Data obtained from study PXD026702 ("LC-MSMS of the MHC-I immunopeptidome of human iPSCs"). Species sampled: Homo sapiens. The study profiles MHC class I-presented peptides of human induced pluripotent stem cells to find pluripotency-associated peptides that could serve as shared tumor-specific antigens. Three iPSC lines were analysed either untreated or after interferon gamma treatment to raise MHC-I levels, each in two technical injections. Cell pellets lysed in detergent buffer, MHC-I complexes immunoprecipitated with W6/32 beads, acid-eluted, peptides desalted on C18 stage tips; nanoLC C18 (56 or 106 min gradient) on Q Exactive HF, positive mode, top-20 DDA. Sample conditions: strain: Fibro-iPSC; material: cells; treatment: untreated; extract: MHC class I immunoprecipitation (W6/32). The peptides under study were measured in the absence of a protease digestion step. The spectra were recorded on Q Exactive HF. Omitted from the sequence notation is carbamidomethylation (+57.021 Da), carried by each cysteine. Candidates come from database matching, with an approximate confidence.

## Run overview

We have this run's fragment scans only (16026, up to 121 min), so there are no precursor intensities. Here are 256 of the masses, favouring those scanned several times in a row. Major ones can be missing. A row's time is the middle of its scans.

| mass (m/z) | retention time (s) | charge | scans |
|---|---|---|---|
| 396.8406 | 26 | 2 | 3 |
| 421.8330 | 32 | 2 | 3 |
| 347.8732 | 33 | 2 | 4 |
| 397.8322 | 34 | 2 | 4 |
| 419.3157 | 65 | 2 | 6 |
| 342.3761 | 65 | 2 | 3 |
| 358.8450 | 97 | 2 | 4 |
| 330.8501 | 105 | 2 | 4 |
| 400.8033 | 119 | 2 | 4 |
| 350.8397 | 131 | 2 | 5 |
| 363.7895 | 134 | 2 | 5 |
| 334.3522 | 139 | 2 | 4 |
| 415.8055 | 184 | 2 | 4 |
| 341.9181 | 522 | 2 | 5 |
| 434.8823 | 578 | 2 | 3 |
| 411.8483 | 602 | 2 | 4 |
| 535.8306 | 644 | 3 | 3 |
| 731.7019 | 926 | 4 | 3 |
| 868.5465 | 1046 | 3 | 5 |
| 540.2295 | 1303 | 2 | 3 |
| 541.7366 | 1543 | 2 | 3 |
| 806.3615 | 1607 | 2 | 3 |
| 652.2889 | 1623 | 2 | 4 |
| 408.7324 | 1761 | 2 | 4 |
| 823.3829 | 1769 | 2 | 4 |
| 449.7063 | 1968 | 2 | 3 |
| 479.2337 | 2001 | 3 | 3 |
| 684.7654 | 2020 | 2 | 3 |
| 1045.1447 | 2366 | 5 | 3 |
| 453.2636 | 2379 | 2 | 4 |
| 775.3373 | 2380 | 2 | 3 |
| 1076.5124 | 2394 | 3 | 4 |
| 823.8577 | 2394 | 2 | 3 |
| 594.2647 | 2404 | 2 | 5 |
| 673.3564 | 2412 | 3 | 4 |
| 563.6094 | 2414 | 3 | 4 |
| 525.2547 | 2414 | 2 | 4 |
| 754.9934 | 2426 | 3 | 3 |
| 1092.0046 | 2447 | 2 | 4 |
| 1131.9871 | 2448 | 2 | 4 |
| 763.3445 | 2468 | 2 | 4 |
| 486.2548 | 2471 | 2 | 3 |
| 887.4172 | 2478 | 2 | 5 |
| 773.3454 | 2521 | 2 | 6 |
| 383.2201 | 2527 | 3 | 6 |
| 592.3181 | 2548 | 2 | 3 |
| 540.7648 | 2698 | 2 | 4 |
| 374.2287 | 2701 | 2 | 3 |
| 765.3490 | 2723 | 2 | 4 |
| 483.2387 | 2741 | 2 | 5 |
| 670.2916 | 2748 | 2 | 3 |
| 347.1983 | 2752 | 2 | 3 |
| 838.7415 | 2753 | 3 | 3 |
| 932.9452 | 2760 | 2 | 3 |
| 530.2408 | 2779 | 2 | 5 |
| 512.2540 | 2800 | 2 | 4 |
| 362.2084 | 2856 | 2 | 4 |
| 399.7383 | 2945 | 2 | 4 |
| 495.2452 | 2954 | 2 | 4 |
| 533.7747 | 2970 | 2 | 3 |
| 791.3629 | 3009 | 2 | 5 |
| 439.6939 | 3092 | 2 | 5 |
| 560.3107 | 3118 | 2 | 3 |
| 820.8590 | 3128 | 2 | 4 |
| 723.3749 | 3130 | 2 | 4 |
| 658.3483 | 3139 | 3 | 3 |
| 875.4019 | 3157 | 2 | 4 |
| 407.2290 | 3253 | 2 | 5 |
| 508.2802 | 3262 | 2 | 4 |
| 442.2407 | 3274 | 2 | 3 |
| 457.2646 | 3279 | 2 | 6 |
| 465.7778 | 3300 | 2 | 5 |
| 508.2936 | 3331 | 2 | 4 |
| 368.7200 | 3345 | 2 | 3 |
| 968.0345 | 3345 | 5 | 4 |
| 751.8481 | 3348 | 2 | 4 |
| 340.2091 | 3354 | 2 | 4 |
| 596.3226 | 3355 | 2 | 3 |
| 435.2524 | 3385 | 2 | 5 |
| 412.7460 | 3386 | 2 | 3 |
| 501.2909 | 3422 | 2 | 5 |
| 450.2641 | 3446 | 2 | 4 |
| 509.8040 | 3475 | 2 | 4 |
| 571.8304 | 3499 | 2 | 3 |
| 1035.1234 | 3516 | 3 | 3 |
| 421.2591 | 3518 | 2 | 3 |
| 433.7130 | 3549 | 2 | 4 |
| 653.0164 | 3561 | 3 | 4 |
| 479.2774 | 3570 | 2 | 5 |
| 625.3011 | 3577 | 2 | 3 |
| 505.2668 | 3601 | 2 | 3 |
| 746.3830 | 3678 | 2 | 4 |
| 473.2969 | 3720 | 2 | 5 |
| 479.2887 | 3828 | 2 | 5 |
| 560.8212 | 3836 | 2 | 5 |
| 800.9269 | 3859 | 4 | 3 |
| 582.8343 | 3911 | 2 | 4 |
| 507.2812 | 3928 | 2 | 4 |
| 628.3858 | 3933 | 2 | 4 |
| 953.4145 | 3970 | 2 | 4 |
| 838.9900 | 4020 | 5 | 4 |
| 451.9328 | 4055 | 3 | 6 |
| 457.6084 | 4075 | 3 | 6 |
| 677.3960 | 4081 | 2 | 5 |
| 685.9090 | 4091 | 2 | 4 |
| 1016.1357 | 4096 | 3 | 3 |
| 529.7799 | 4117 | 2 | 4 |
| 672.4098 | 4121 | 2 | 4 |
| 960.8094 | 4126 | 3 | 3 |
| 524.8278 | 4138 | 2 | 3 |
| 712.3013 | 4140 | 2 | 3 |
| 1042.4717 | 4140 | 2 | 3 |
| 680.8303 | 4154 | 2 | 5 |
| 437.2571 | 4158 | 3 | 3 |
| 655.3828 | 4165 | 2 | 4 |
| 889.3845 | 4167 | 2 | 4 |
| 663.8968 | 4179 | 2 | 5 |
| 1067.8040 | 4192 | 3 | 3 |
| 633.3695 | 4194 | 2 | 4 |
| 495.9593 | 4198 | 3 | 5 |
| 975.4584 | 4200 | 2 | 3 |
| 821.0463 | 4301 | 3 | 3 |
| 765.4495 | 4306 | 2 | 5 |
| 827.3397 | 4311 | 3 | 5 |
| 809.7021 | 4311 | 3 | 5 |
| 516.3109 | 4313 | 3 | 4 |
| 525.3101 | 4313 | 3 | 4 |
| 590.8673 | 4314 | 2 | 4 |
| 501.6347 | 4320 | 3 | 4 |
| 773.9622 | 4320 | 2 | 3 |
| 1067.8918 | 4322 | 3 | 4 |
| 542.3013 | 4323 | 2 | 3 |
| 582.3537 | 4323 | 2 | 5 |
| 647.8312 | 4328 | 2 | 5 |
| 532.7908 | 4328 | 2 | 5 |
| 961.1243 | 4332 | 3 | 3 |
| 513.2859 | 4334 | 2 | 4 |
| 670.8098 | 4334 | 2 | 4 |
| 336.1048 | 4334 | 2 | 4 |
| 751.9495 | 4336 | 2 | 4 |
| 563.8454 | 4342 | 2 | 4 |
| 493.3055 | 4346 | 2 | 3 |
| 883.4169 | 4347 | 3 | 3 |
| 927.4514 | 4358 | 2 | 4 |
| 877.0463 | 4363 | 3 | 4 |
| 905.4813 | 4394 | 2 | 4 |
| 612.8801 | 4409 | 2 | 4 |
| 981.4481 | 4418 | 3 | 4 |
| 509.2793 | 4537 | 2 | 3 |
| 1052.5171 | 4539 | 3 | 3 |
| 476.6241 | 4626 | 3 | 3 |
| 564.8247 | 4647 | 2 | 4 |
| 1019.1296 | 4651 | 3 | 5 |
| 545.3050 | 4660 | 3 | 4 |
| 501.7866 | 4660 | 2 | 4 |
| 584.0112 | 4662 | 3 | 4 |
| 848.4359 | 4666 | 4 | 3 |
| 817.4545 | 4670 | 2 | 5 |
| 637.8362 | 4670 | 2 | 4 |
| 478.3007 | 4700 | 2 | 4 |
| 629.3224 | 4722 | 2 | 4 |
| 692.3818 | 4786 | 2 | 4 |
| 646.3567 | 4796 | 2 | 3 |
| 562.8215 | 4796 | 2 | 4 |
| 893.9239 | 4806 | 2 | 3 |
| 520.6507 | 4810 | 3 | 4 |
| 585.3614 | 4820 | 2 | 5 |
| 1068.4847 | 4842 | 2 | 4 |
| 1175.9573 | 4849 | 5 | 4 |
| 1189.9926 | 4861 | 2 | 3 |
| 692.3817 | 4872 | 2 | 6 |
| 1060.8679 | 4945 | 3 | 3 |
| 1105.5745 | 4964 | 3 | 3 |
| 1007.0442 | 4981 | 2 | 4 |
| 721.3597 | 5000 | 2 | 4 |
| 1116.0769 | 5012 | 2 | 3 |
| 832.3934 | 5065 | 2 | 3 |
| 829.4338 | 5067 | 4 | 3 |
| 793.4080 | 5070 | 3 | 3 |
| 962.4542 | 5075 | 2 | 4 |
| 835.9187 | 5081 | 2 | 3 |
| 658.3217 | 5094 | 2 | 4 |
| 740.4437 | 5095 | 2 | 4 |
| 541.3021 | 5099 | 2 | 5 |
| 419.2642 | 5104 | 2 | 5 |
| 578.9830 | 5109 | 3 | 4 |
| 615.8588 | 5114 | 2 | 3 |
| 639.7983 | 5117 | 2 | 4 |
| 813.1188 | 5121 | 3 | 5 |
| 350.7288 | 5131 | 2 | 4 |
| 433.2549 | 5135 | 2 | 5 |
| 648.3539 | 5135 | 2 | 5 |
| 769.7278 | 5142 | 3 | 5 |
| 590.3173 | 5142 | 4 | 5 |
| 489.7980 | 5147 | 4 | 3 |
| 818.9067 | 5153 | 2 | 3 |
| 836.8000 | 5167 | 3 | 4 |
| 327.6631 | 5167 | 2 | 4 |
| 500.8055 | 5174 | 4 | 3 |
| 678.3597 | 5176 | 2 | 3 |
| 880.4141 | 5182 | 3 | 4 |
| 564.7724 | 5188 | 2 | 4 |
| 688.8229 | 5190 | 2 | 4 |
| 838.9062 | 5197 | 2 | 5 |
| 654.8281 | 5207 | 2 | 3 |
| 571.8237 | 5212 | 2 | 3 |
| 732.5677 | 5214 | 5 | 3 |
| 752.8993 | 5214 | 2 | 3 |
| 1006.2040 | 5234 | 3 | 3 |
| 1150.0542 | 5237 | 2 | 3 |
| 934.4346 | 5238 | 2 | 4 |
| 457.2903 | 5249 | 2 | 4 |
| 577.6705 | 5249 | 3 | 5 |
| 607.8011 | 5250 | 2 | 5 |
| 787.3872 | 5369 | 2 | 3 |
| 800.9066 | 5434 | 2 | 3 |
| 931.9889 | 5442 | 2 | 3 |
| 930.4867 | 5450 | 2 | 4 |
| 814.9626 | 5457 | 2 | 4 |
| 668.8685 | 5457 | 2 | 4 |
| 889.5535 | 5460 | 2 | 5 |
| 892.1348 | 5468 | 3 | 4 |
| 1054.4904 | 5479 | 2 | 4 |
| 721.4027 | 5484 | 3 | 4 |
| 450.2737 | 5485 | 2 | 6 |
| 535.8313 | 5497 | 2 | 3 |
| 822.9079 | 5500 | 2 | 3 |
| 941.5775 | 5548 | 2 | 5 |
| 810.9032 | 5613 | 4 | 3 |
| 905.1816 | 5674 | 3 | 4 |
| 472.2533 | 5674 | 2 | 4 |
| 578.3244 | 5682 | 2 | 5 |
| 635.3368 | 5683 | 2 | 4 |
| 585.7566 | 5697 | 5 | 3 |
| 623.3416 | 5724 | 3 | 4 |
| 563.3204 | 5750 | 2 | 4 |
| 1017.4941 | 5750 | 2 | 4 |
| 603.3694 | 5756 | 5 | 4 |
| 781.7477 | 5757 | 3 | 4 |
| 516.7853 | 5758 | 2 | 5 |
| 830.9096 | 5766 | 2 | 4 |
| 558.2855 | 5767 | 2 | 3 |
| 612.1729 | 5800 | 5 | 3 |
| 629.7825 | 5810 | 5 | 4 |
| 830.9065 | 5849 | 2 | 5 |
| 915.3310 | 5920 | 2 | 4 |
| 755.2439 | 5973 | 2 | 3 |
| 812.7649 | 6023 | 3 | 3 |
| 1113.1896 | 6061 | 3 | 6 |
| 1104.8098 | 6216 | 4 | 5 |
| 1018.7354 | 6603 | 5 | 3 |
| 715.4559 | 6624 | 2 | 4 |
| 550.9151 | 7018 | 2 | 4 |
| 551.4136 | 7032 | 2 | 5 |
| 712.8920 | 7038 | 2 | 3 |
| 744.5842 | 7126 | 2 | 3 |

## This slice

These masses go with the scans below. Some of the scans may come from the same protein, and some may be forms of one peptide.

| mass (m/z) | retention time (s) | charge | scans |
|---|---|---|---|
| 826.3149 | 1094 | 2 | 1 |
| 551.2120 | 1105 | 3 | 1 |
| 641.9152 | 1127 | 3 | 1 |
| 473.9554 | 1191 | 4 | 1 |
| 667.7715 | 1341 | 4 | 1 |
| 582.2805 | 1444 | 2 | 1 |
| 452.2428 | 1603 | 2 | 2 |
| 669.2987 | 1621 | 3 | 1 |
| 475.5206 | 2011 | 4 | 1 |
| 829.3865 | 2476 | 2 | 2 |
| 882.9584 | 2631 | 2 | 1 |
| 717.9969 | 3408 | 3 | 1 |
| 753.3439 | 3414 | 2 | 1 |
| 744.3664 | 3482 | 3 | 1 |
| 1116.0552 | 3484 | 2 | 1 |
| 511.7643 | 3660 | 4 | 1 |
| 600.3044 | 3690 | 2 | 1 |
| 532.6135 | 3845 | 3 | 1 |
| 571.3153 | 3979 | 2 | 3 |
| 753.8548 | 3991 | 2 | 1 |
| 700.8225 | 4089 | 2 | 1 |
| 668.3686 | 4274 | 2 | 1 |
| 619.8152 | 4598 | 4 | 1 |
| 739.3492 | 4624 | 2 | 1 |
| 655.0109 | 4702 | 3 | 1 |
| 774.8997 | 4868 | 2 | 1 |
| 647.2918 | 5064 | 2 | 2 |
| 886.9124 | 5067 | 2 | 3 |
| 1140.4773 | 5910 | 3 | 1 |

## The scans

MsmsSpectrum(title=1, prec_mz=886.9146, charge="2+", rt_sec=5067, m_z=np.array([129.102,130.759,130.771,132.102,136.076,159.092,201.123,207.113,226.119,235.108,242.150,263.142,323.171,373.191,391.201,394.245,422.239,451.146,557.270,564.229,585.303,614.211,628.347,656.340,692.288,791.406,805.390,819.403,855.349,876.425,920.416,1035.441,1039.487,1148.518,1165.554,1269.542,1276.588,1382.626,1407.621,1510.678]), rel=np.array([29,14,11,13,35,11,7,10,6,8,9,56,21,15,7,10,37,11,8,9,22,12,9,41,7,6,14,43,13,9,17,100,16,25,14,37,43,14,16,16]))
Candidate sequences:
- AYPPQVYGYDDLQML, probability 0.99
From: Ubiquitin-associated protein 2-like (UBAP2L, Q14157)
What each peak is: y(1) (132.102), immonium Y (136.076), a(2) (207.113), b(2) (235.108), y(2) (263.142), PPQ internal (323.171), y(3)-18 (373.191), y(3) (391.201), PPQV internal (422.239), GYDD internal (451.146), b(5) (557.270), PPQVY internal (585.303), a(6) (628.347), b(6) (656.340), a(7) (791.406), b(7) (819.403), b(8) (876.425), b(9) (1039.487), b(11) (1269.542), b(12) (1382.626), b(13) (1510.678)

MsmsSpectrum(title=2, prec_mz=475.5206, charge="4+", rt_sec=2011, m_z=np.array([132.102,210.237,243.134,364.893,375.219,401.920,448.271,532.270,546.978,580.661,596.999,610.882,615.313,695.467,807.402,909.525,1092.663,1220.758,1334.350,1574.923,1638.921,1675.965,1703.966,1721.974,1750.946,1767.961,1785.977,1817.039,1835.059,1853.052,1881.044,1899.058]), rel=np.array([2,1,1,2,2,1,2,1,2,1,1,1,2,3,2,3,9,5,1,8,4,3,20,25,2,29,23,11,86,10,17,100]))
Candidate sequences:
- IGRLVRPKGDKM[+15.9949]RDEL, probability 0.90
From: Serpin H1 (SERPINH1, P50454)
What each peak is: y(1) (132.102), y(2)-18 (243.134), b(10)(3+) (364.893), y(4) (532.270), b(14)(3+) (546.978), b(11)(2+) (610.882), y(5)-64 (615.313), b(6) (695.467), y(6) (807.402), b(10) (1092.663), b(11) (1220.758), b(14)-64 (1574.923), b(14) (1638.921), b(15)-64 (1703.966), y(15)-64 (1721.974), b(15)-17 (1750.946), b(15) (1767.961), y(15) (1785.977), precursor (1899.058)

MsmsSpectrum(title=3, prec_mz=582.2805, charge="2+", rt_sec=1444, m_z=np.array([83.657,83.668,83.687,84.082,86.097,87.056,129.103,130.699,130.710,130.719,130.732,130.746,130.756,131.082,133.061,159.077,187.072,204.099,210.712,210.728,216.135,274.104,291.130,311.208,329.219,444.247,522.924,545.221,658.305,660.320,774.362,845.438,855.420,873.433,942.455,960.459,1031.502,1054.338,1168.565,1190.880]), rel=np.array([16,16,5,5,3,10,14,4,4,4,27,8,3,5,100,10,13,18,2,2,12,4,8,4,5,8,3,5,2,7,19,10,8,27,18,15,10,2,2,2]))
Candidate sequences:
- SKIDSEGGVSAN, probability 0.99
From: Peroxisomal multifunctional enzyme type 2 (HSD17B4, P51659)
What each peak is: immonium K-17 (84.082), immonium L/I (86.097), immonium N (87.056), SA-28 internal (131.082), y(1) (133.061), SA internal (159.077), y(2)-17 (187.072), y(2) (204.099), b(2) (216.135), y(3)-17 (274.104), y(3) (291.130), b(3)-18 (311.208), b(3) (329.219), b(4) (444.247), b(6) (660.320), b(8) (774.362), a(9) (845.438), b(9)-18 (855.420), b(9) (873.433), b(10)-18 (942.455), b(10) (960.459), b(11) (1031.502)

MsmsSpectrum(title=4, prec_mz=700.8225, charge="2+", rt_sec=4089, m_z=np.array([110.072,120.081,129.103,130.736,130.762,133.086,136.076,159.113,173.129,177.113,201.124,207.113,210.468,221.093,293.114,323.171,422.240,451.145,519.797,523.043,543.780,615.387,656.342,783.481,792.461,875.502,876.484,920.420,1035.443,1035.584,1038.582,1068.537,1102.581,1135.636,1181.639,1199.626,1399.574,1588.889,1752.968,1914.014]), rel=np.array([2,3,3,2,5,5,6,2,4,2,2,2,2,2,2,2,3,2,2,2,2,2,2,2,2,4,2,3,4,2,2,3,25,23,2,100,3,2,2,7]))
Candidate sequences:
- AYPPQVYGYDDL, probability 0.60
- other, probability 0.40
From: Ubiquitin-associated protein 2-like (UBAP2L, Q14157), if the peptide is right
What each peak is: immonium Y (136.076), a(2) (207.113), b(6) (656.342)

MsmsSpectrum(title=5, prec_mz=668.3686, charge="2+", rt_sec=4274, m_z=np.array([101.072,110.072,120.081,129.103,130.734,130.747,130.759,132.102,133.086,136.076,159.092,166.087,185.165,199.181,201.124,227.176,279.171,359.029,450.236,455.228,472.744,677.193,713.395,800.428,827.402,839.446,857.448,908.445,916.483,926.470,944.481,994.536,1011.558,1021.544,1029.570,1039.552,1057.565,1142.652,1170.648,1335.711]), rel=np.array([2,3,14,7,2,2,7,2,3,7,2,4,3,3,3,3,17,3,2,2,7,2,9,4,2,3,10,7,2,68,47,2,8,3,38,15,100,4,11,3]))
Candidate sequences:
- LVRDTQSGSLLF, probability 0.99
From: Serpin H1 (SERPINH1, P50454)
What each peak is: immonium Q (101.072), immonium F (120.081), y(1) (166.087), a(2) (185.165), LL-28 internal (199.181), SL internal (201.124), LL internal (227.176), y(2) (279.171), b(9)(2+) (472.744), b(6) (713.395), b(7) (800.428), b(8)-18 (839.446), b(8) (857.448), a(9) (916.483), b(9)-18 (926.470), b(9) (944.481), a(10) (1029.570), b(10)-18 (1039.552), b(10) (1057.565), a(11) (1142.652), b(11) (1170.648)

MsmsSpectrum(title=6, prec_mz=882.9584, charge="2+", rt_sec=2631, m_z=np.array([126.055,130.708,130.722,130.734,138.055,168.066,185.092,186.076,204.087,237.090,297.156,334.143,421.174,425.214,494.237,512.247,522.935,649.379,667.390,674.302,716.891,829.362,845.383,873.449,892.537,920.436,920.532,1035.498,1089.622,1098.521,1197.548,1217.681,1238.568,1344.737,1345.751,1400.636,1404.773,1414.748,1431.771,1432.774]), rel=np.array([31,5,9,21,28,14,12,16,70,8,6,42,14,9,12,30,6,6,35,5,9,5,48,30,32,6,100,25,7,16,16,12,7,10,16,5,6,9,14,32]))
Candidate sequences:
- LPRQATPGVPAQQSPSM, probability 0.90
From: Lysine-specific histone demethylase 1A (KDM1A, O60341)
What each peak is: y(2) (237.090), PAQ internal (297.156), y(3) (334.143), y(4) (421.174), PAQQ internal (425.214), PAQQS internal (512.247), b(6)-18 (649.379), b(6) (667.390), y(8) (845.383), a(9) (892.537), b(9) (920.532), y(11) (1098.521), b(13) (1344.737), b(13) M+1 (1345.751), b(14)-17 (1414.748), b(14) (1431.771)

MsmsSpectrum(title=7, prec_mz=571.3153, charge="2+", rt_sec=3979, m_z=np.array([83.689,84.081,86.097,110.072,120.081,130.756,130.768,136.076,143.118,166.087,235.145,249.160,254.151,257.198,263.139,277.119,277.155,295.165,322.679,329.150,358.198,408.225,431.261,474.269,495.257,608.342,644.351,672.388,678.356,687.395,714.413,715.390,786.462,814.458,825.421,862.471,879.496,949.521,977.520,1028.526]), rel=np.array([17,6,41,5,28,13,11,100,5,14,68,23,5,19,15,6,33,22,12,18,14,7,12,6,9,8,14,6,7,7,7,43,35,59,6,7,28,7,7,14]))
Candidate sequences:
- YVGTLISKNF, probability 0.99
From: Essential MCU regulator, mitochondrial (SMDT1, Q9H4I9)
What each peak is: immonium K-17 (84.081), immonium L/I (86.097), immonium F (120.081), immonium Y (136.076), y(1) (166.087), a(2) (235.145), b(2) (263.139), y(3) (408.225), y(4) (495.257), y(5) (608.342), y(8)-17 (862.471), y(8) (879.496)

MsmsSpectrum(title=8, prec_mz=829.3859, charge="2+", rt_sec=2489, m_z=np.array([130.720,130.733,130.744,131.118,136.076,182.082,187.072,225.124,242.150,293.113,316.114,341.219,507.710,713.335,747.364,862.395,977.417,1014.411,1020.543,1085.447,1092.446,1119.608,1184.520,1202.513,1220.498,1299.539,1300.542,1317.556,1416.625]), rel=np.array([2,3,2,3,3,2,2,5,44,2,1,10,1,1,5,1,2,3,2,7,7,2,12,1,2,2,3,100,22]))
Candidate sequences:
- IQVPQDDDARTDAVD, probability 0.99
From: Staphylococcal nuclease domain-containing protein 1 (SND1, Q7KZF4)
What each peak is: DA internal (187.072), b(2)-17 (225.124), b(2) (242.150), b(3) (341.219), b(13)(2+) (713.335), y(7) (747.364), y(8) (862.395), y(9) (977.417), y(10) (1092.446), y(11) (1220.498), y(12)-18 (1299.539), y(12)-17 (1300.542), y(12) (1317.556), y(13) (1416.625)

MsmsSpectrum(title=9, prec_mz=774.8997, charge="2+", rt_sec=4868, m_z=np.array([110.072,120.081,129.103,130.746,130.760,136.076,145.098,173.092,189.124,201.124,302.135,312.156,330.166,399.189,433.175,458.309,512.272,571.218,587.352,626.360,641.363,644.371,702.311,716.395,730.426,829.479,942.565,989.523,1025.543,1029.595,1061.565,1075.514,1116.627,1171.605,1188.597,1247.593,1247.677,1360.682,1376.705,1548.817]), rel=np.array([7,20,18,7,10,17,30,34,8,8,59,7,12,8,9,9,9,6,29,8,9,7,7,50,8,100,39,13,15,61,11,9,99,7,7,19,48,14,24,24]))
Candidate sequences:
- TAEMSSILEERILG, probability 0.99
From: ATP synthase F(1) complex subunit alpha, mitochondrial (ATP5F1A, P25705)
What each peak is: a(2) (145.098), b(2) (173.092), y(2) (189.124), SI internal (201.124), b(3) (302.135), b(4) (433.175), y(4) (458.309), y(5) (587.352), b(7)-18 (702.311), y(6) (716.395), y(7) (829.479), y(8) (942.565), y(9) (1029.595), y(10) (1116.627), b(11) (1247.593), y(11) (1247.677), b(12) (1360.682), y(12) (1376.705)

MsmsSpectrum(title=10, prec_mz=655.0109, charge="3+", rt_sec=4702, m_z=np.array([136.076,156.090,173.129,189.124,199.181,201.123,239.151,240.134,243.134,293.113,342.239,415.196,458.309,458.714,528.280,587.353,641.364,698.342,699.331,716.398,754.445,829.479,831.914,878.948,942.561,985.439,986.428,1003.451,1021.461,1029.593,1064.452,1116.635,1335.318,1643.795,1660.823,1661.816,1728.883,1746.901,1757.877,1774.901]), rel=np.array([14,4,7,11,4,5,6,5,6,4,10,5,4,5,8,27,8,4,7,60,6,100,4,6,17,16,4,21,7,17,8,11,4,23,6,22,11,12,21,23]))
Relative to scan 9, this peptide measures about 414.23 Da heavier. Recurring here: that scan's y(2), y(4), y(5), y(6), y(7), y(8), y(9) and y(10). Moved by the same mass: scan 9's b(11) to 1661.816 (b(15) here), b(12) to 1774.901 (b(16) here).
Candidate sequences:
- QKTGTAEMSSILEERILG, probability 0.99
From: ATP synthase F(1) complex subunit alpha, mitochondrial (ATP5F1A, P25705)
What each peak is: SI-28 internal (173.129), y(2) (189.124), SI internal (201.123), b(2)-18 (239.151), b(2)-17 (240.134), LE internal (243.134), b(8)-18(2+) (415.196), y(4) (458.309), b(9)-18(2+) (458.714), LEER internal (528.280), y(5) (587.353), b(7)-18 (698.342), b(7)-17 (699.331), y(6) (716.398), y(7) (829.479), b(16)-18(2+) (878.948), y(8) (942.561), b(10)-18 (1003.451), b(10) (1021.461), y(9) (1029.593), y(10) (1116.635), b(15)-18 (1643.795), b(15) (1661.816), a(16) (1746.901), b(16)-17 (1757.877), b(16) (1774.901)

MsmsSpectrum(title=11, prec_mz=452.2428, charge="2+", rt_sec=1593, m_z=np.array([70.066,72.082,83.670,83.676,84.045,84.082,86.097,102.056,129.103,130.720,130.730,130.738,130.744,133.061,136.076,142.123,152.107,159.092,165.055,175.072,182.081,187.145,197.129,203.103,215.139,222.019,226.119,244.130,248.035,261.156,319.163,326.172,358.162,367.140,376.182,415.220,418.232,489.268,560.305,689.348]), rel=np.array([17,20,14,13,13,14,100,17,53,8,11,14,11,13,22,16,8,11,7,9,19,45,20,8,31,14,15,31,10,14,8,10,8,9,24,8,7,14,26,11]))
Candidate sequences:
- LTEAIDKN, probability 0.99
From: Serpin H1 (SERPINH1, P50454)
What each peak is: immonium E-18 (84.045), immonium K-17 (84.082), immonium L/I (86.097), immonium E (102.056), y(1) (133.061), a(2) (187.145), b(2)-18 (197.129), b(2) (215.139), y(2)-17 (244.130), y(2) (261.156), b(3)-18 (326.172), y(3) (376.182), b(4) (415.220), y(4) (489.268), y(5) (560.305), y(6) (689.348)

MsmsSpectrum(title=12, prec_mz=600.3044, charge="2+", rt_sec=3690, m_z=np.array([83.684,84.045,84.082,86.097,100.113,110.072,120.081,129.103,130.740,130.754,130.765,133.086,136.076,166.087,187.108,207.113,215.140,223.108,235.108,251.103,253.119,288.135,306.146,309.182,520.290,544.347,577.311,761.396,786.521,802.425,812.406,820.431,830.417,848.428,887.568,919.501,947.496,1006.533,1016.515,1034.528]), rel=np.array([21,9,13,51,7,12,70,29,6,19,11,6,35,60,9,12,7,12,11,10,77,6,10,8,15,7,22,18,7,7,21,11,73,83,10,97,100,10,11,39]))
Candidate sequences:
- SRLYGPSSVSF, probability 0.99
From: Serpin H1 (SERPINH1, P50454)
What each peak is: immonium L/I (86.097), immonium F (120.081), immonium Y (136.076), y(1) (166.087), SV internal (187.108), y(2)-18 (235.108), y(2) (253.119), b(4) (520.290), b(5) (577.311), b(7) (761.396), a(8) (820.431), b(8)-18 (830.417), b(8) (848.428), a(9) (919.501), b(9) (947.496), a(10) (1006.533), b(10)-18 (1016.515), b(10) (1034.528)

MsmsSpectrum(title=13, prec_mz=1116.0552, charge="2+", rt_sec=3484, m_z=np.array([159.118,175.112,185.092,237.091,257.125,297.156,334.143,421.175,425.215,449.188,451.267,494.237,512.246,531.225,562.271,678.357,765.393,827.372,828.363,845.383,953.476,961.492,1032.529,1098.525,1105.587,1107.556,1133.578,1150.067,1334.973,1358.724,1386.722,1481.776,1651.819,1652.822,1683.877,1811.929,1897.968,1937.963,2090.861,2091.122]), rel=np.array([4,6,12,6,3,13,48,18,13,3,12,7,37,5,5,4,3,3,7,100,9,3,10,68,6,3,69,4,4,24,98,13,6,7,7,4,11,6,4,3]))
Against scan 6, this peptide measures about 466.19 Da heavier. Recurring here: scan 6's y(2), y(3), y(4), y(8) and y(11). Shifted by that mass: scan 6's b(6) to 1133.578 (b(10) here), b(9) to 1386.722 (b(13) here), b(14) to 1897.968 (b(18) here).
Candidate sequences:
- AMYTLPRQATPGVPAQQSPSM, probability 0.90
From: Lysine-specific histone demethylase 1A (KDM1A, O60341)
What each peak is: SP internal (185.092), y(2) (237.091), QQ internal (257.125), PAQ internal (297.156), y(3) (334.143), y(4) (421.175), PAQQ internal (425.215), b(4)-18 (449.188), PAQQS internal (512.246), y(5)-18 (531.225), b(5)-18 (562.271), y(8)-18 (827.372), y(8)-17 (828.363), y(8) (845.383), b(8) (961.492), b(9) (1032.529), y(11) (1098.525), a(10) (1105.587), b(10) (1133.578), a(13) (1358.724), b(13) (1386.722), y(16) (1651.819), y(16) M+1 (1652.822), b(18) (1897.968)

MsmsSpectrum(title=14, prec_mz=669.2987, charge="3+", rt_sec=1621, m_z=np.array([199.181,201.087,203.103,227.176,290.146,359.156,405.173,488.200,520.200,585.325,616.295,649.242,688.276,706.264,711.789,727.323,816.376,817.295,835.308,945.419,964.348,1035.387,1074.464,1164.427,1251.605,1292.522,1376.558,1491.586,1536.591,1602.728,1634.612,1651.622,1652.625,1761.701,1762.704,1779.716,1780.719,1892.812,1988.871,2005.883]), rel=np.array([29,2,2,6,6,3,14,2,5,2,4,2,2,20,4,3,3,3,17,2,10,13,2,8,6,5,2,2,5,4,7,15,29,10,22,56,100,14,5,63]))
Candidate sequences:
- LIKDDEKEAEEGEDDRD, probability 0.99
From: Heterogeneous nuclear ribonucleoproteins C1/C2 (HNRNPC, P07910) (or a close relative)
What each peak is: a(2) (199.181), EA internal (201.087), b(2) (227.176), y(2) (290.146), KDD internal (359.156), y(3) (405.173), KDDE internal (488.200), y(4) (520.200), b(5) (585.325), y(5) (649.242), y(6) (706.264), y(7)-18 (817.295), y(7) (835.308), y(8) (964.348), y(9) (1035.387), y(10) (1164.427), y(11) (1292.522), y(13) (1536.591), y(14) (1651.622), y(14) M+1 (1652.625), y(15)-18 (1761.701), y(15)-17 (1762.704), y(15) (1779.716), y(15) M+1 (1780.719), y(16) (1892.812), precursor (2005.883)

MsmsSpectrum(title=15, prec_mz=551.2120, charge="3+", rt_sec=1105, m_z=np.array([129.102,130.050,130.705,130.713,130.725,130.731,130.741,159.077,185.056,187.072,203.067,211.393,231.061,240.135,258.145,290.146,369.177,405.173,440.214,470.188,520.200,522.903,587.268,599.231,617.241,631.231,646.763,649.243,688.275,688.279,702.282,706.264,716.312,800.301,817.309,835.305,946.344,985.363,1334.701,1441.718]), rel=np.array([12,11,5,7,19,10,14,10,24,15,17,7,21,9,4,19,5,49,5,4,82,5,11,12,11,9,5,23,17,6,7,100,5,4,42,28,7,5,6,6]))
Against scan 14, the neutral mass is about 354.26 Da lighter. Recurring here: scan 14's y(2), y(3), y(4), y(5), y(6) and y(7). Moved by the same mass: that scan's b(5) to 231.061 (b(2) here).
Candidate sequences:
- DDEKEAEEGEDDRD, probability 0.99
From: Heterogeneous nuclear ribonucleoproteins C1/C2 (HNRNPC, P07910) (or a close relative)
What each peak is: EG-28 internal (159.077), EG internal (187.072), a(2) (203.067), b(2) (231.061), EK-18 internal (240.135), EK internal (258.145), y(2) (290.146), y(3) (405.173), b(4)-18 (470.188), y(4) (520.200), b(5)-18 (599.231), b(5) (617.241), y(5)-18 (631.231), y(11)(2+) (646.763), y(5) (649.243), b(6) (688.279), y(12)-18(2+) (702.282), y(6) (706.264), b(7)-17 (800.301), y(7) (835.305), y(8)-18 (946.344)

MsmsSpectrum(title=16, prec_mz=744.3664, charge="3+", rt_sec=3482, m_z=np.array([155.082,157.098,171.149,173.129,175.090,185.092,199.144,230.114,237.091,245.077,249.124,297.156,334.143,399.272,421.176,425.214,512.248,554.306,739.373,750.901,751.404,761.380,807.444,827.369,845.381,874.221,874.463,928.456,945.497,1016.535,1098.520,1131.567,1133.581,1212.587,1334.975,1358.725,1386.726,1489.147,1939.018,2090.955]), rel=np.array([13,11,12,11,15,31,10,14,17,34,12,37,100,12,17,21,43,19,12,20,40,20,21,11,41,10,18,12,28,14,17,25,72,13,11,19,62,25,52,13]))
Same neutral mass as scan 13, in a different charge state and at about the same time. Recurring here: that scan's b(10), b(13), y(2), y(3), y(4), y(8) and y(11).
Candidate sequences:
- AMYTLPRQATPGVPAQQSPSM, probability 0.90
From: Lysine-specific histone demethylase 1A (KDM1A, O60341)
What each peak is: a(2) (175.090), y(2) (237.091), PAQ internal (297.156), y(3) (334.143), y(4) (421.176), PAQQ internal (425.214), PAQQS internal (512.248), PRQAT internal (554.306), y(8)-18 (827.369), y(8) (845.381), y(11) (1098.520), b(10) (1133.581), a(13) (1358.725), b(13) (1386.726)

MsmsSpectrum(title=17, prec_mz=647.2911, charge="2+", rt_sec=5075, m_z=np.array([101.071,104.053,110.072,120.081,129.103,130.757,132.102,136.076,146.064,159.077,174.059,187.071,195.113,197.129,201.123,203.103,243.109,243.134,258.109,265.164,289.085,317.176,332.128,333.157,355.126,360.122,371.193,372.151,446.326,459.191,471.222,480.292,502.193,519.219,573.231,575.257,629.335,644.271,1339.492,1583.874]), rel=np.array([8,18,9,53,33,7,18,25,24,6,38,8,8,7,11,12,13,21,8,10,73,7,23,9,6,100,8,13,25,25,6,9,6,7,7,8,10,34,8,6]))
Candidate sequences:
- [+42.0106]-MDAVNAFNQEL, probability 0.99
From: SR-related and CTD-associated factor 4 (SCAF4, O95104)
What each peak is: immonium Q (101.071), immonium M (104.053), immonium F (120.081), y(1) (132.102), a(1) (146.064), DA-28 internal (159.077), b(1) (174.059), DA internal (187.071), NQ internal (243.109), y(2)-18 (243.134), QE internal (258.109), b(2) (289.085), a(3) (332.128), NAF internal (333.157), b(3) (360.122), y(3)-18 (371.193), NQE internal (372.151), b(4) (459.191), FNQE internal (519.219), b(5) (573.231), b(6) (644.271)

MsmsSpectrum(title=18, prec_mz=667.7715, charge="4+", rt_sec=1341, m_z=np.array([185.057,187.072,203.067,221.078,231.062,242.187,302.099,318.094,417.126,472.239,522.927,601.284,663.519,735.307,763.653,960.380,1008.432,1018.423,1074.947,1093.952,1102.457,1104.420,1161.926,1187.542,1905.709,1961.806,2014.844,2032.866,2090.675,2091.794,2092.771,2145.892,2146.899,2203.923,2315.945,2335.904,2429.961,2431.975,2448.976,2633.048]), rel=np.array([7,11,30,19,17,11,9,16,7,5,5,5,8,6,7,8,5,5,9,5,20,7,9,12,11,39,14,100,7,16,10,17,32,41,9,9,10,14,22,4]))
Candidate sequences:
- IKDDEKEAEEGEDDRDSANGEDDS, probability 0.90
From: Heterogeneous nuclear ribonucleoproteins C1/C2 (HNRNPC, P07910)
What each peak is: EG internal (187.072), y(2)-18 (203.067), y(2) (221.078), DD internal (231.062), b(2) (242.187), GED internal (302.099), y(3)-18 (318.094), GEDD internal (417.126), b(4) (472.239), b(5) (601.284), precursor-17(4+) (663.519), b(20)(3+) (735.307), b(18)-17(2+) (1008.432), b(20)-17(2+) (1093.952), b(20)(2+) (1102.457), b(10) (1187.542), b(17) (1961.806), b(18)-18 (2014.844), b(18) (2032.866), b(19) (2146.899), b(20) (2203.923), b(21)-17 (2315.945), b(22)-18 (2429.961)

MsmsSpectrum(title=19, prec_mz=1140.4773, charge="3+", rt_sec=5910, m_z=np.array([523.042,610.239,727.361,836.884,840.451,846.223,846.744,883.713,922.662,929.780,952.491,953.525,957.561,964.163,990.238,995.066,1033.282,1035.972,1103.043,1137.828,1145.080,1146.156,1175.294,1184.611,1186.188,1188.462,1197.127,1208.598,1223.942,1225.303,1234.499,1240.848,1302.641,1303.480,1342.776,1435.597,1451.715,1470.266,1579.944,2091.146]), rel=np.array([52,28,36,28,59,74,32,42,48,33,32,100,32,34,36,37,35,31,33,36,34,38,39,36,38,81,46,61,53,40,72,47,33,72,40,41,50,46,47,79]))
Candidate sequences: unknown

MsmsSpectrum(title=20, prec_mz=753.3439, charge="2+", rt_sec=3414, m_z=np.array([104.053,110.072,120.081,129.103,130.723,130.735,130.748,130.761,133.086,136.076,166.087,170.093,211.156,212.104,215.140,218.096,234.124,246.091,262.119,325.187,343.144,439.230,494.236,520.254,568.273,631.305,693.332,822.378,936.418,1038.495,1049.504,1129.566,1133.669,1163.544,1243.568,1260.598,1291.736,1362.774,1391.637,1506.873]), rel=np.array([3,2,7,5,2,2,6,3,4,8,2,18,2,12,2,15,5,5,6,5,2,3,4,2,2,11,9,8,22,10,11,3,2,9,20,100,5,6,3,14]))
Candidate sequences:
- NMPNTSVVLDTDAE, probability 0.40
- GGMPGLGGPGPGPGGPED, probability 0.10
- other, probability 0.50
More than one sequence is compatible with the scan.
What each peak is under the best match: immonium M (104.053), PN internal (212.104), a(2) (218.096), b(2) (246.091), b(3) (343.144), y(10) (1049.504), y(11) (1163.544), y(12)-17 (1243.568), y(12) (1260.598), y(13) (1391.637)

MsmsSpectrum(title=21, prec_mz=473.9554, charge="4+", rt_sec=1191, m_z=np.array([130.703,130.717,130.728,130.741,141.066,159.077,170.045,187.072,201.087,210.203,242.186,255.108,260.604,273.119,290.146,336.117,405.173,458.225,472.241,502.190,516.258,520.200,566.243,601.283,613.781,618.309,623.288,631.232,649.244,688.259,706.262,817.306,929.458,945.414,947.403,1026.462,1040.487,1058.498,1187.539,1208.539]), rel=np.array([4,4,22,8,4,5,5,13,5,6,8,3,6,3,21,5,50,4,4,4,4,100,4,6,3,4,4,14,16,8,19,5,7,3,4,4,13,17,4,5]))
Compared with scan 14, this peptide measures about 113.08 Da lighter. Recurring here: scan 14's y(2), y(3), y(4), y(5) and y(6). Moved by the same mass: scan 14's b(5) to 472.241 (b(4) here).
Candidate sequences:
- IKDDEKEAEEGEDDRD, probability 0.99
From: Heterogeneous nuclear ribonucleoproteins C1/C2 (HNRNPC, P07910) (or a close relative)
What each peak is: EG-28 internal (159.077), EG internal (187.072), EA internal (201.087), b(2) (242.186), y(4)(2+) (260.604), y(2)-17 (273.119), y(2) (290.146), y(3) (405.173), EKEA internal (458.225), b(4) (472.241), y(4)-18 (502.190), y(4) (520.200), b(5) (601.283), b(11)-18(2+) (613.781), y(5)-18 (631.232), y(5) (649.244), y(6)-18 (688.259), y(6) (706.262), b(8) (929.458), b(9)-18 (1040.487), b(9) (1058.498), b(10) (1187.539)

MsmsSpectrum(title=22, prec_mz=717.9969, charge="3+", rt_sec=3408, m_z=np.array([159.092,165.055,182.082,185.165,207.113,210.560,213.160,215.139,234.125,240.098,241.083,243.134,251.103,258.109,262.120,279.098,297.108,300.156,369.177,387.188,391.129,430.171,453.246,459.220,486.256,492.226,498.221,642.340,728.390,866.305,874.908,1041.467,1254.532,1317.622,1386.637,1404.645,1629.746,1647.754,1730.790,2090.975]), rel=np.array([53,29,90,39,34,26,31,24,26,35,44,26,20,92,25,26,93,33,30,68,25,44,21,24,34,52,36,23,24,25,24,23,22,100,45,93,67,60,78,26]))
Candidate sequences:
- EYHAATRPDYISWGTQEQ, probability 0.90
From: Tubulin gamma-1 chain (TUBG1, P23258)
What each peak is: immonium W (159.092), b(4)(2+) (251.103), y(2)-18 (258.109), DY internal (279.098), b(3) (430.171), b(15)(2+) (874.908), b(9) (1041.467), b(11) (1317.622), b(12)-18 (1386.637), b(12) (1404.645), b(14)-18 (1629.746), b(14) (1647.754), b(15)-18 (1730.790)

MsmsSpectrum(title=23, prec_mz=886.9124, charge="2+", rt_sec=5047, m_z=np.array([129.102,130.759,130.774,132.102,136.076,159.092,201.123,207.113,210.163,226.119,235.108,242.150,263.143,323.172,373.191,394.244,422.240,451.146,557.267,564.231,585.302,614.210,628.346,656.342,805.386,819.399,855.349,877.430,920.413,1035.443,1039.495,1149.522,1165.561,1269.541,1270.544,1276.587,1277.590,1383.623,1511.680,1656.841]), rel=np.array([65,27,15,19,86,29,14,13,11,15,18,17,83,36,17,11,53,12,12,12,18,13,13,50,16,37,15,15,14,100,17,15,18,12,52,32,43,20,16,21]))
Same precursor as scan 1 and at about the same time. Recurring here: scan 1's b(2), b(5), b(6), b(7), b(9), b(11), y(1) and y(2).
Candidate sequences:
- AYPPQVYGYDDLQML, probability 0.99
From: Ubiquitin-associated protein 2-like (UBAP2L, Q14157)
What each peak is: y(1) (132.102), immonium Y (136.076), a(2) (207.113), b(2) (235.108), y(2) (263.143), PPQ internal (323.172), y(3)-18 (373.191), PPQV internal (422.240), GYDD internal (451.146), b(5) (557.267), PPQVY internal (585.302), a(6) (628.346), b(6) (656.342), b(7) (819.399), b(9) (1039.495), b(11) (1269.541)

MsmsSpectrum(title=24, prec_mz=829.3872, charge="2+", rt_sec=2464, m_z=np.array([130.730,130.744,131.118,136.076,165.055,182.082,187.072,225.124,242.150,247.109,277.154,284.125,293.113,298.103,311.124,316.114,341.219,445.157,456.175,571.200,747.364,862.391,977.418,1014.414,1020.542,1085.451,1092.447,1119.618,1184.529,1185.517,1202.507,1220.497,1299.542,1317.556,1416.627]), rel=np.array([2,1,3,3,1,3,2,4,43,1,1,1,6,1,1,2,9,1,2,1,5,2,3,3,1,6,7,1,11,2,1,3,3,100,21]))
Same precursor as scan 8 and at about the same time. Shared peaks include that scan's b(3), y(7), y(8), y(9), y(10), y(11), y(12) and y(13).
Candidate sequences:
- IQVPQDDDARTDAVD, probability 0.99
From: Staphylococcal nuclease domain-containing protein 1 (SND1, Q7KZF4)
What each peak is: DA internal (187.072), b(2)-17 (225.124), b(2) (242.150), b(3) (341.219), PQDD internal (456.175), PQDDD internal (571.200), y(7) (747.364), y(8) (862.391), y(9) (977.418), y(10) (1092.447), y(11) (1220.497), y(12)-18 (1299.542), y(12) (1317.556), y(13) (1416.627)

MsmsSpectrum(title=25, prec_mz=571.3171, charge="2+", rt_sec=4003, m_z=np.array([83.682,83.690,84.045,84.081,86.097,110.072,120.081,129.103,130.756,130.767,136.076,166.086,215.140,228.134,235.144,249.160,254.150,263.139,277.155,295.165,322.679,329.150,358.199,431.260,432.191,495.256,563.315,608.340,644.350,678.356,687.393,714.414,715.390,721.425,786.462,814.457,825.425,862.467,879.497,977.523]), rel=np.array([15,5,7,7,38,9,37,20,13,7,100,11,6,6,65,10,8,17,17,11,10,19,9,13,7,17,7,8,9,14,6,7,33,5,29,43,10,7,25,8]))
The same precursor as scan 7 and at about the same time. The peaks in common include that scan's b(2), y(1), y(4), y(5) and y(8).
Candidate sequences:
- YVGTLISKNF, probability 0.99
From: Essential MCU regulator, mitochondrial (SMDT1, Q9H4I9)
What each peak is: immonium K-17 (84.081), immonium L/I (86.097), immonium F (120.081), immonium Y (136.076), y(1) (166.086), TL internal (215.140), a(2) (235.144), b(2) (263.139), y(4) (495.256), y(5) (608.340), y(6) (721.425), y(8)-17 (862.467), y(8) (879.497)

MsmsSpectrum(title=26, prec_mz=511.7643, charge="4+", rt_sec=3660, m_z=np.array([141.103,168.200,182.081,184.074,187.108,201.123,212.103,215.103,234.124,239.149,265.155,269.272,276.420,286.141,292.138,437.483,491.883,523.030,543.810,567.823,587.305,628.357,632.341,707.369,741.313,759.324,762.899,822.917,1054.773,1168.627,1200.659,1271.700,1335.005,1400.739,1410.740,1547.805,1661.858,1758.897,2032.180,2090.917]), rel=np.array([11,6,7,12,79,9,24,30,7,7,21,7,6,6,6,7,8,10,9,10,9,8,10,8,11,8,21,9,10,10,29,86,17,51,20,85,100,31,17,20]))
Candidate sequences:
- DVAPNFEANTTVGRIRFH, probability 0.90
From: Peroxiredoxin-6 (PRDX6, P30041)
What each peak is: a(2) (187.108), TV internal (201.123), PN internal (212.103), b(2) (215.103), b(3) (286.141), y(9)(2+) (543.810), y(14)-17(2+) (822.917), y(10) (1200.659), y(11) (1271.700), y(12) (1400.739), y(13) (1547.805), y(14) (1661.858), y(15) (1758.897)

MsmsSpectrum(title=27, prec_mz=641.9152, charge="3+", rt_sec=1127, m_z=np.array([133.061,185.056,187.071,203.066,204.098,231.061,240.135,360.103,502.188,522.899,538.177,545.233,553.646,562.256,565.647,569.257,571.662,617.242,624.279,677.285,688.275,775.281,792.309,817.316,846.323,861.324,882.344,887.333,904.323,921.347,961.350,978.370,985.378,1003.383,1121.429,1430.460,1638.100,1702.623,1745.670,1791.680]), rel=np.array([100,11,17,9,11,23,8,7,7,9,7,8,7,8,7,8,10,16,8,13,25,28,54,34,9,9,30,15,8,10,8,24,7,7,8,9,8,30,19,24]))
Relative to scan 15, the neutral mass is about 272.11 Da heavier. The peaks in common include scan 15's b(2), b(5) and b(6). Moved by the same mass: that scan's y(2) to 562.256 (y(5) here), y(3) to 677.285 (y(6) here), y(4) to 792.309 (y(7) here), y(5) to 921.347 (y(8) here), y(6) to 978.370 (y(9) here).
Candidate sequences:
- DDEKEAEEGEDDRDSAN, probability 0.99
From: Heterogeneous nuclear ribonucleoproteins C1/C2 (HNRNPC, P07910)
What each peak is: y(1) (133.061), y(2)-17 (187.071), a(2) (203.066), y(2) (204.098), b(2) (231.061), b(3) (360.103), b(9)(2+) (502.188), y(5)-17 (545.233), y(5) (562.256), b(5) (617.242), y(6) (677.285), b(6) (688.275), y(7)-17 (775.281), y(7) (792.309), b(7) (817.316), b(16)-18(2+) (887.333), y(8)-17 (904.323), y(8) (921.347), y(9)-17 (961.350), y(9) (978.370), b(9)-18 (985.378), b(9) (1003.383), b(15)-18 (1702.623), b(16) (1791.680)

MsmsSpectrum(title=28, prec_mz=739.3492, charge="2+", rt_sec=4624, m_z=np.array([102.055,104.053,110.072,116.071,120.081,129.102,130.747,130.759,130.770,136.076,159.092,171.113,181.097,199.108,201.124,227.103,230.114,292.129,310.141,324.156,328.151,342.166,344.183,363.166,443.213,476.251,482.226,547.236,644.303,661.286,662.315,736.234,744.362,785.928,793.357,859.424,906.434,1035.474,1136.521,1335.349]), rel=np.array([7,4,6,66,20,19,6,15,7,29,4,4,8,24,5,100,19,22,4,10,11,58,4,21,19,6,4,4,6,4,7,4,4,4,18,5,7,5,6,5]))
Candidate sequences:
- YQALADMLETPEP, probability 0.99
From: Sarcoplasmic reticulum histidine-rich calcium-binding protein (HRC, P23327)
What each peak is: immonium E (102.055), immonium M (104.053), y(1) (116.071), immonium Y (136.076), TP-28 internal (171.113), TP-18 internal (181.097), TP internal (199.108), y(2)-18 (227.103), b(2) (292.129), ETP-18 internal (310.141), y(3)-18 (324.156), ETP internal (328.151), y(3) (342.166), LET internal (344.183), b(3) (363.166), y(4) (443.213), b(4) (476.251), b(6)-18 (644.303), b(6) (662.315), b(7) (793.357), b(8) (906.434), b(9) (1035.474), b(10) (1136.521)

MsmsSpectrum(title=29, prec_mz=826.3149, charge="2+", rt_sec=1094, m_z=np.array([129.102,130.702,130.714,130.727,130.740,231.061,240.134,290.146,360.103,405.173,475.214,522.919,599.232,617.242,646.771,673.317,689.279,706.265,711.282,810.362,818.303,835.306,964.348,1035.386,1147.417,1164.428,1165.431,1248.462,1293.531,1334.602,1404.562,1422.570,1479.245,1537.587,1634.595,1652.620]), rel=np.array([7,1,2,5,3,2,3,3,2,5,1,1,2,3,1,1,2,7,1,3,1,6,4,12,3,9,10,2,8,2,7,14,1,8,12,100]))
Same neutral mass as scan 15, in a different charge state and at about the same time. Shared peaks include that scan's b(2), b(5), y(2), y(3), y(6), y(7) and y(11)(2+).
Candidate sequences:
- DDEKEAEEGEDDRD, probability 0.99
From: Heterogeneous nuclear ribonucleoproteins C1/C2 (HNRNPC, P07910) (or a close relative)
What each peak is: b(2) (231.061), y(2) (290.146), b(3) (360.103), y(3) (405.173), b(5)-18 (599.232), b(5) (617.242), y(11)(2+) (646.771), y(6) (706.265), y(12)(2+) (711.282), y(7) (835.306), y(8) (964.348), y(9) (1035.386), y(10) (1164.428), y(10) M+1 (1165.431)

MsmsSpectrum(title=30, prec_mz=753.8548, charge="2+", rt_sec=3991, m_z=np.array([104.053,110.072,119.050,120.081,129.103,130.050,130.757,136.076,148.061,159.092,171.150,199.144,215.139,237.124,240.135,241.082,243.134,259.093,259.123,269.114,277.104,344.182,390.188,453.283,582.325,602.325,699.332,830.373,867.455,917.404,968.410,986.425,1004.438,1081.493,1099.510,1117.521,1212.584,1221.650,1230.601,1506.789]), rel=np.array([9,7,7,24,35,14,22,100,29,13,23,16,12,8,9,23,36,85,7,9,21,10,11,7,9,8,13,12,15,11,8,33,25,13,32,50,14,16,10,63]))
Candidate sequences:
- [-17.0265]-QKTGTAEMSSILEE, probability 0.99
From: ATP synthase F(1) complex subunit alpha, mitochondrial (ATP5F1A, P25705)
What each peak is: immonium M (104.053), y(1)-18 (130.050), y(1) (148.061), LE-28 internal (215.139), b(2) (240.135), LE internal (243.134), y(2)-18 (259.093), y(2) (277.104), y(3) (390.188), b(7) (699.332), b(8) (830.373), b(9) (917.404), b(10)-18 (986.425), b(10) (1004.438), b(11)-18 (1099.510), b(11) (1117.521), b(12)-18 (1212.584), b(12) (1230.601)

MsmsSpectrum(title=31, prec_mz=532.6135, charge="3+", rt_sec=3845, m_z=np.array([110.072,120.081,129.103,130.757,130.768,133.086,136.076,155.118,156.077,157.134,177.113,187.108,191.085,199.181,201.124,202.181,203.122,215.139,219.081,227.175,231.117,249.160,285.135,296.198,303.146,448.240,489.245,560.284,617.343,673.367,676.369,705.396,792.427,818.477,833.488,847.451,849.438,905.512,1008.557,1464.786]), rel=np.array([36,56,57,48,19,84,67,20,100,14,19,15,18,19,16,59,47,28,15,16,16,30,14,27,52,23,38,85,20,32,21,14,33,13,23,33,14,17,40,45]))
Candidate sequences:
- MSGKKDLYLASVFH, probability 0.99
From: Serpin H1 (SERPINH1, P50454)
What each peak is: immonium H (110.072), immonium F (120.081), immonium Y (136.076), y(1) (156.077), SV internal (187.108), a(2) (191.085), b(2) (219.081), y(2)-18 (285.135), y(2) (303.146), y(4) (489.245), y(5) (560.284), y(6) (673.367), y(13) (1464.786)

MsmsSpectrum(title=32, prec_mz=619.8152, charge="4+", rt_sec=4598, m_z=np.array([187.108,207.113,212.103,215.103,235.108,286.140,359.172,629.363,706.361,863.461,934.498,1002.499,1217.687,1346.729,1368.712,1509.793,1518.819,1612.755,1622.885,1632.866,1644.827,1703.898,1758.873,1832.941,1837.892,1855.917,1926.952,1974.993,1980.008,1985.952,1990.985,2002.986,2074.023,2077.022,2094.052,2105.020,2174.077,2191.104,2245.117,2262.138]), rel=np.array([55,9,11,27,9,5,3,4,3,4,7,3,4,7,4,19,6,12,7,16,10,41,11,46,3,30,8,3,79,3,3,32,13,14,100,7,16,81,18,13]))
Relative to scan 26, this peptide measures about 432.20 Da heavier. The peaks in common include scan 26's b(2) and b(3). Moved by the same mass: scan 26's y(10) to 1632.866 (y(14) here), y(11) to 1703.898 (y(15) here), y(12) to 1832.941 (y(16) here), y(13) to 1980.008 (y(17) here), y(14) to 2094.052 (y(18) here).
Candidate sequences:
- DVAPNFEANTTVGRIRFHDFLG, probability 0.90
From: Peroxiredoxin-6 (PRDX6, P30041)
What each peak is: a(2) (187.108), PN internal (212.103), b(2) (215.103), b(3) (286.140), y(6)-18(2+) (359.172), y(13) (1518.819), y(14) (1632.866), y(15) (1703.898), y(16) (1832.941), y(17) (1980.008), y(18)-17 (2077.022), y(18) (2094.052), y(19)-17 (2174.077), y(19) (2191.104), y(20)-17 (2245.117), y(20) (2262.138)
Likely interfering peptide: YAIYELAVASFPKKQE (3+), giving b(2) (235.108), y(5) (629.363), y(7) (863.461), y(8) (934.498), y(11) (1217.687), y(12) (1346.729), y(13) (1509.793), y(14) (1622.885)

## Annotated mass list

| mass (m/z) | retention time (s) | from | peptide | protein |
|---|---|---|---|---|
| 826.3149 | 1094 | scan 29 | DDEKEAEEGEDDRD | HNRNPC (or a close relative) |
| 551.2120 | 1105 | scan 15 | DDEKEAEEGEDDRD | HNRNPC (or a close relative) |
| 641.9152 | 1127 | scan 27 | DDEKEAEEGEDDRDSAN | HNRNPC |
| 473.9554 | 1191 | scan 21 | IKDDEKEAEEGEDDRD | HNRNPC (or a close relative) |
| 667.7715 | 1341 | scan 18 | IKDDEKEAEEGEDDRDSANGEDDS | HNRNPC |
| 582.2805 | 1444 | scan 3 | SKIDSEGGVSAN | HSD17B4 |
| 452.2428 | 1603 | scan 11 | LTEAIDKN | SERPINH1 |
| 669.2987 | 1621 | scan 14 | LIKDDEKEAEEGEDDRD | HNRNPC (or a close relative) |
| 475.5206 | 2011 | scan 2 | IGRLVRPKGDKM[+15.9949]RDEL | SERPINH1 |
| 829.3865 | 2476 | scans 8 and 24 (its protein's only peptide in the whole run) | IQVPQDDDARTDAVD | SND1 (rests on one peptide) |
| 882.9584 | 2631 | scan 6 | LPRQATPGVPAQQSPSM | KDM1A |
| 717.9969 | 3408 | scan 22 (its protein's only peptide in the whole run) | EYHAATRPDYISWGTQEQ | TUBG1 (rests on one peptide) |
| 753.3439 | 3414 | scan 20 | NMPNTSVVLDTDAE (only a guess) | - |
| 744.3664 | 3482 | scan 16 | AMYTLPRQATPGVPAQQSPSM | KDM1A |
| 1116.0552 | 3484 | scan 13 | AMYTLPRQATPGVPAQQSPSM | KDM1A |
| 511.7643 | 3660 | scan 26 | DVAPNFEANTTVGRIRFH | PRDX6 |
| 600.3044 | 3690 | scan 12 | SRLYGPSSVSF | SERPINH1 |
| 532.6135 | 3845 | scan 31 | MSGKKDLYLASVFH | SERPINH1 |
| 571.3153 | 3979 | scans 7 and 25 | YVGTLISKNF | SMDT1 |
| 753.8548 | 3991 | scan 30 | [-17.0265]-QKTGTAEMSSILEE | ATP5F1A |
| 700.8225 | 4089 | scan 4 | AYPPQVYGYDDL (uncertain) | UBAP2L, if the peptide is right |
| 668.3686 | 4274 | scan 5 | LVRDTQSGSLLF | SERPINH1 |
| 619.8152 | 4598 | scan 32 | DVAPNFEANTTVGRIRFHDFLG | PRDX6 |
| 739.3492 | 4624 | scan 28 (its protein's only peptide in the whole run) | YQALADMLETPEP | HRC (rests on one peptide) |
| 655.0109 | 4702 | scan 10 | QKTGTAEMSSILEERILG | ATP5F1A |
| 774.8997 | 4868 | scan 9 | TAEMSSILEERILG | ATP5F1A |
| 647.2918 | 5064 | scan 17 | [+42.0106]-MDAVNAFNQEL | SCAF4 |
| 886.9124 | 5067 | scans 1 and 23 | AYPPQVYGYDDLQML | UBAP2L |
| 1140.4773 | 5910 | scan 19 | unassigned | - |

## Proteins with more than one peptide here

- Scans 2, 5, 11, 12 and 31: 5 peptides of Serpin H1 (SERPINH1, P50454). These scans cover residues 132-142, 326-333, 340-353 and 391-418 of its 418 residues.
- Scans 6, 13 and 16: 2 peptides of Lysine-specific histone demethylase 1A (KDM1A, O60341). These scans cover residues 832-852 of its 852 residues.
- Scans 9, 10 and 30: 3 peptides of ATP synthase F(1) complex subunit alpha, mitochondrial (ATP5F1A, P25705). These scans cover residues 44-61 of its 553 residues.
- Scans 14, 15, 18, 21, 27 and 29: 5 peptides of Heterogeneous nuclear ribonucleoproteins C1/C2 (HNRNPC, P07910). These scans cover residues 282-306 of its 306 residues. 3 of the peptides could also come from a close relative.
- Scans 26 and 32: 2 peptides of Peroxiredoxin-6 (PRDX6, P30041). These scans cover residues 9-30 of its 224 residues.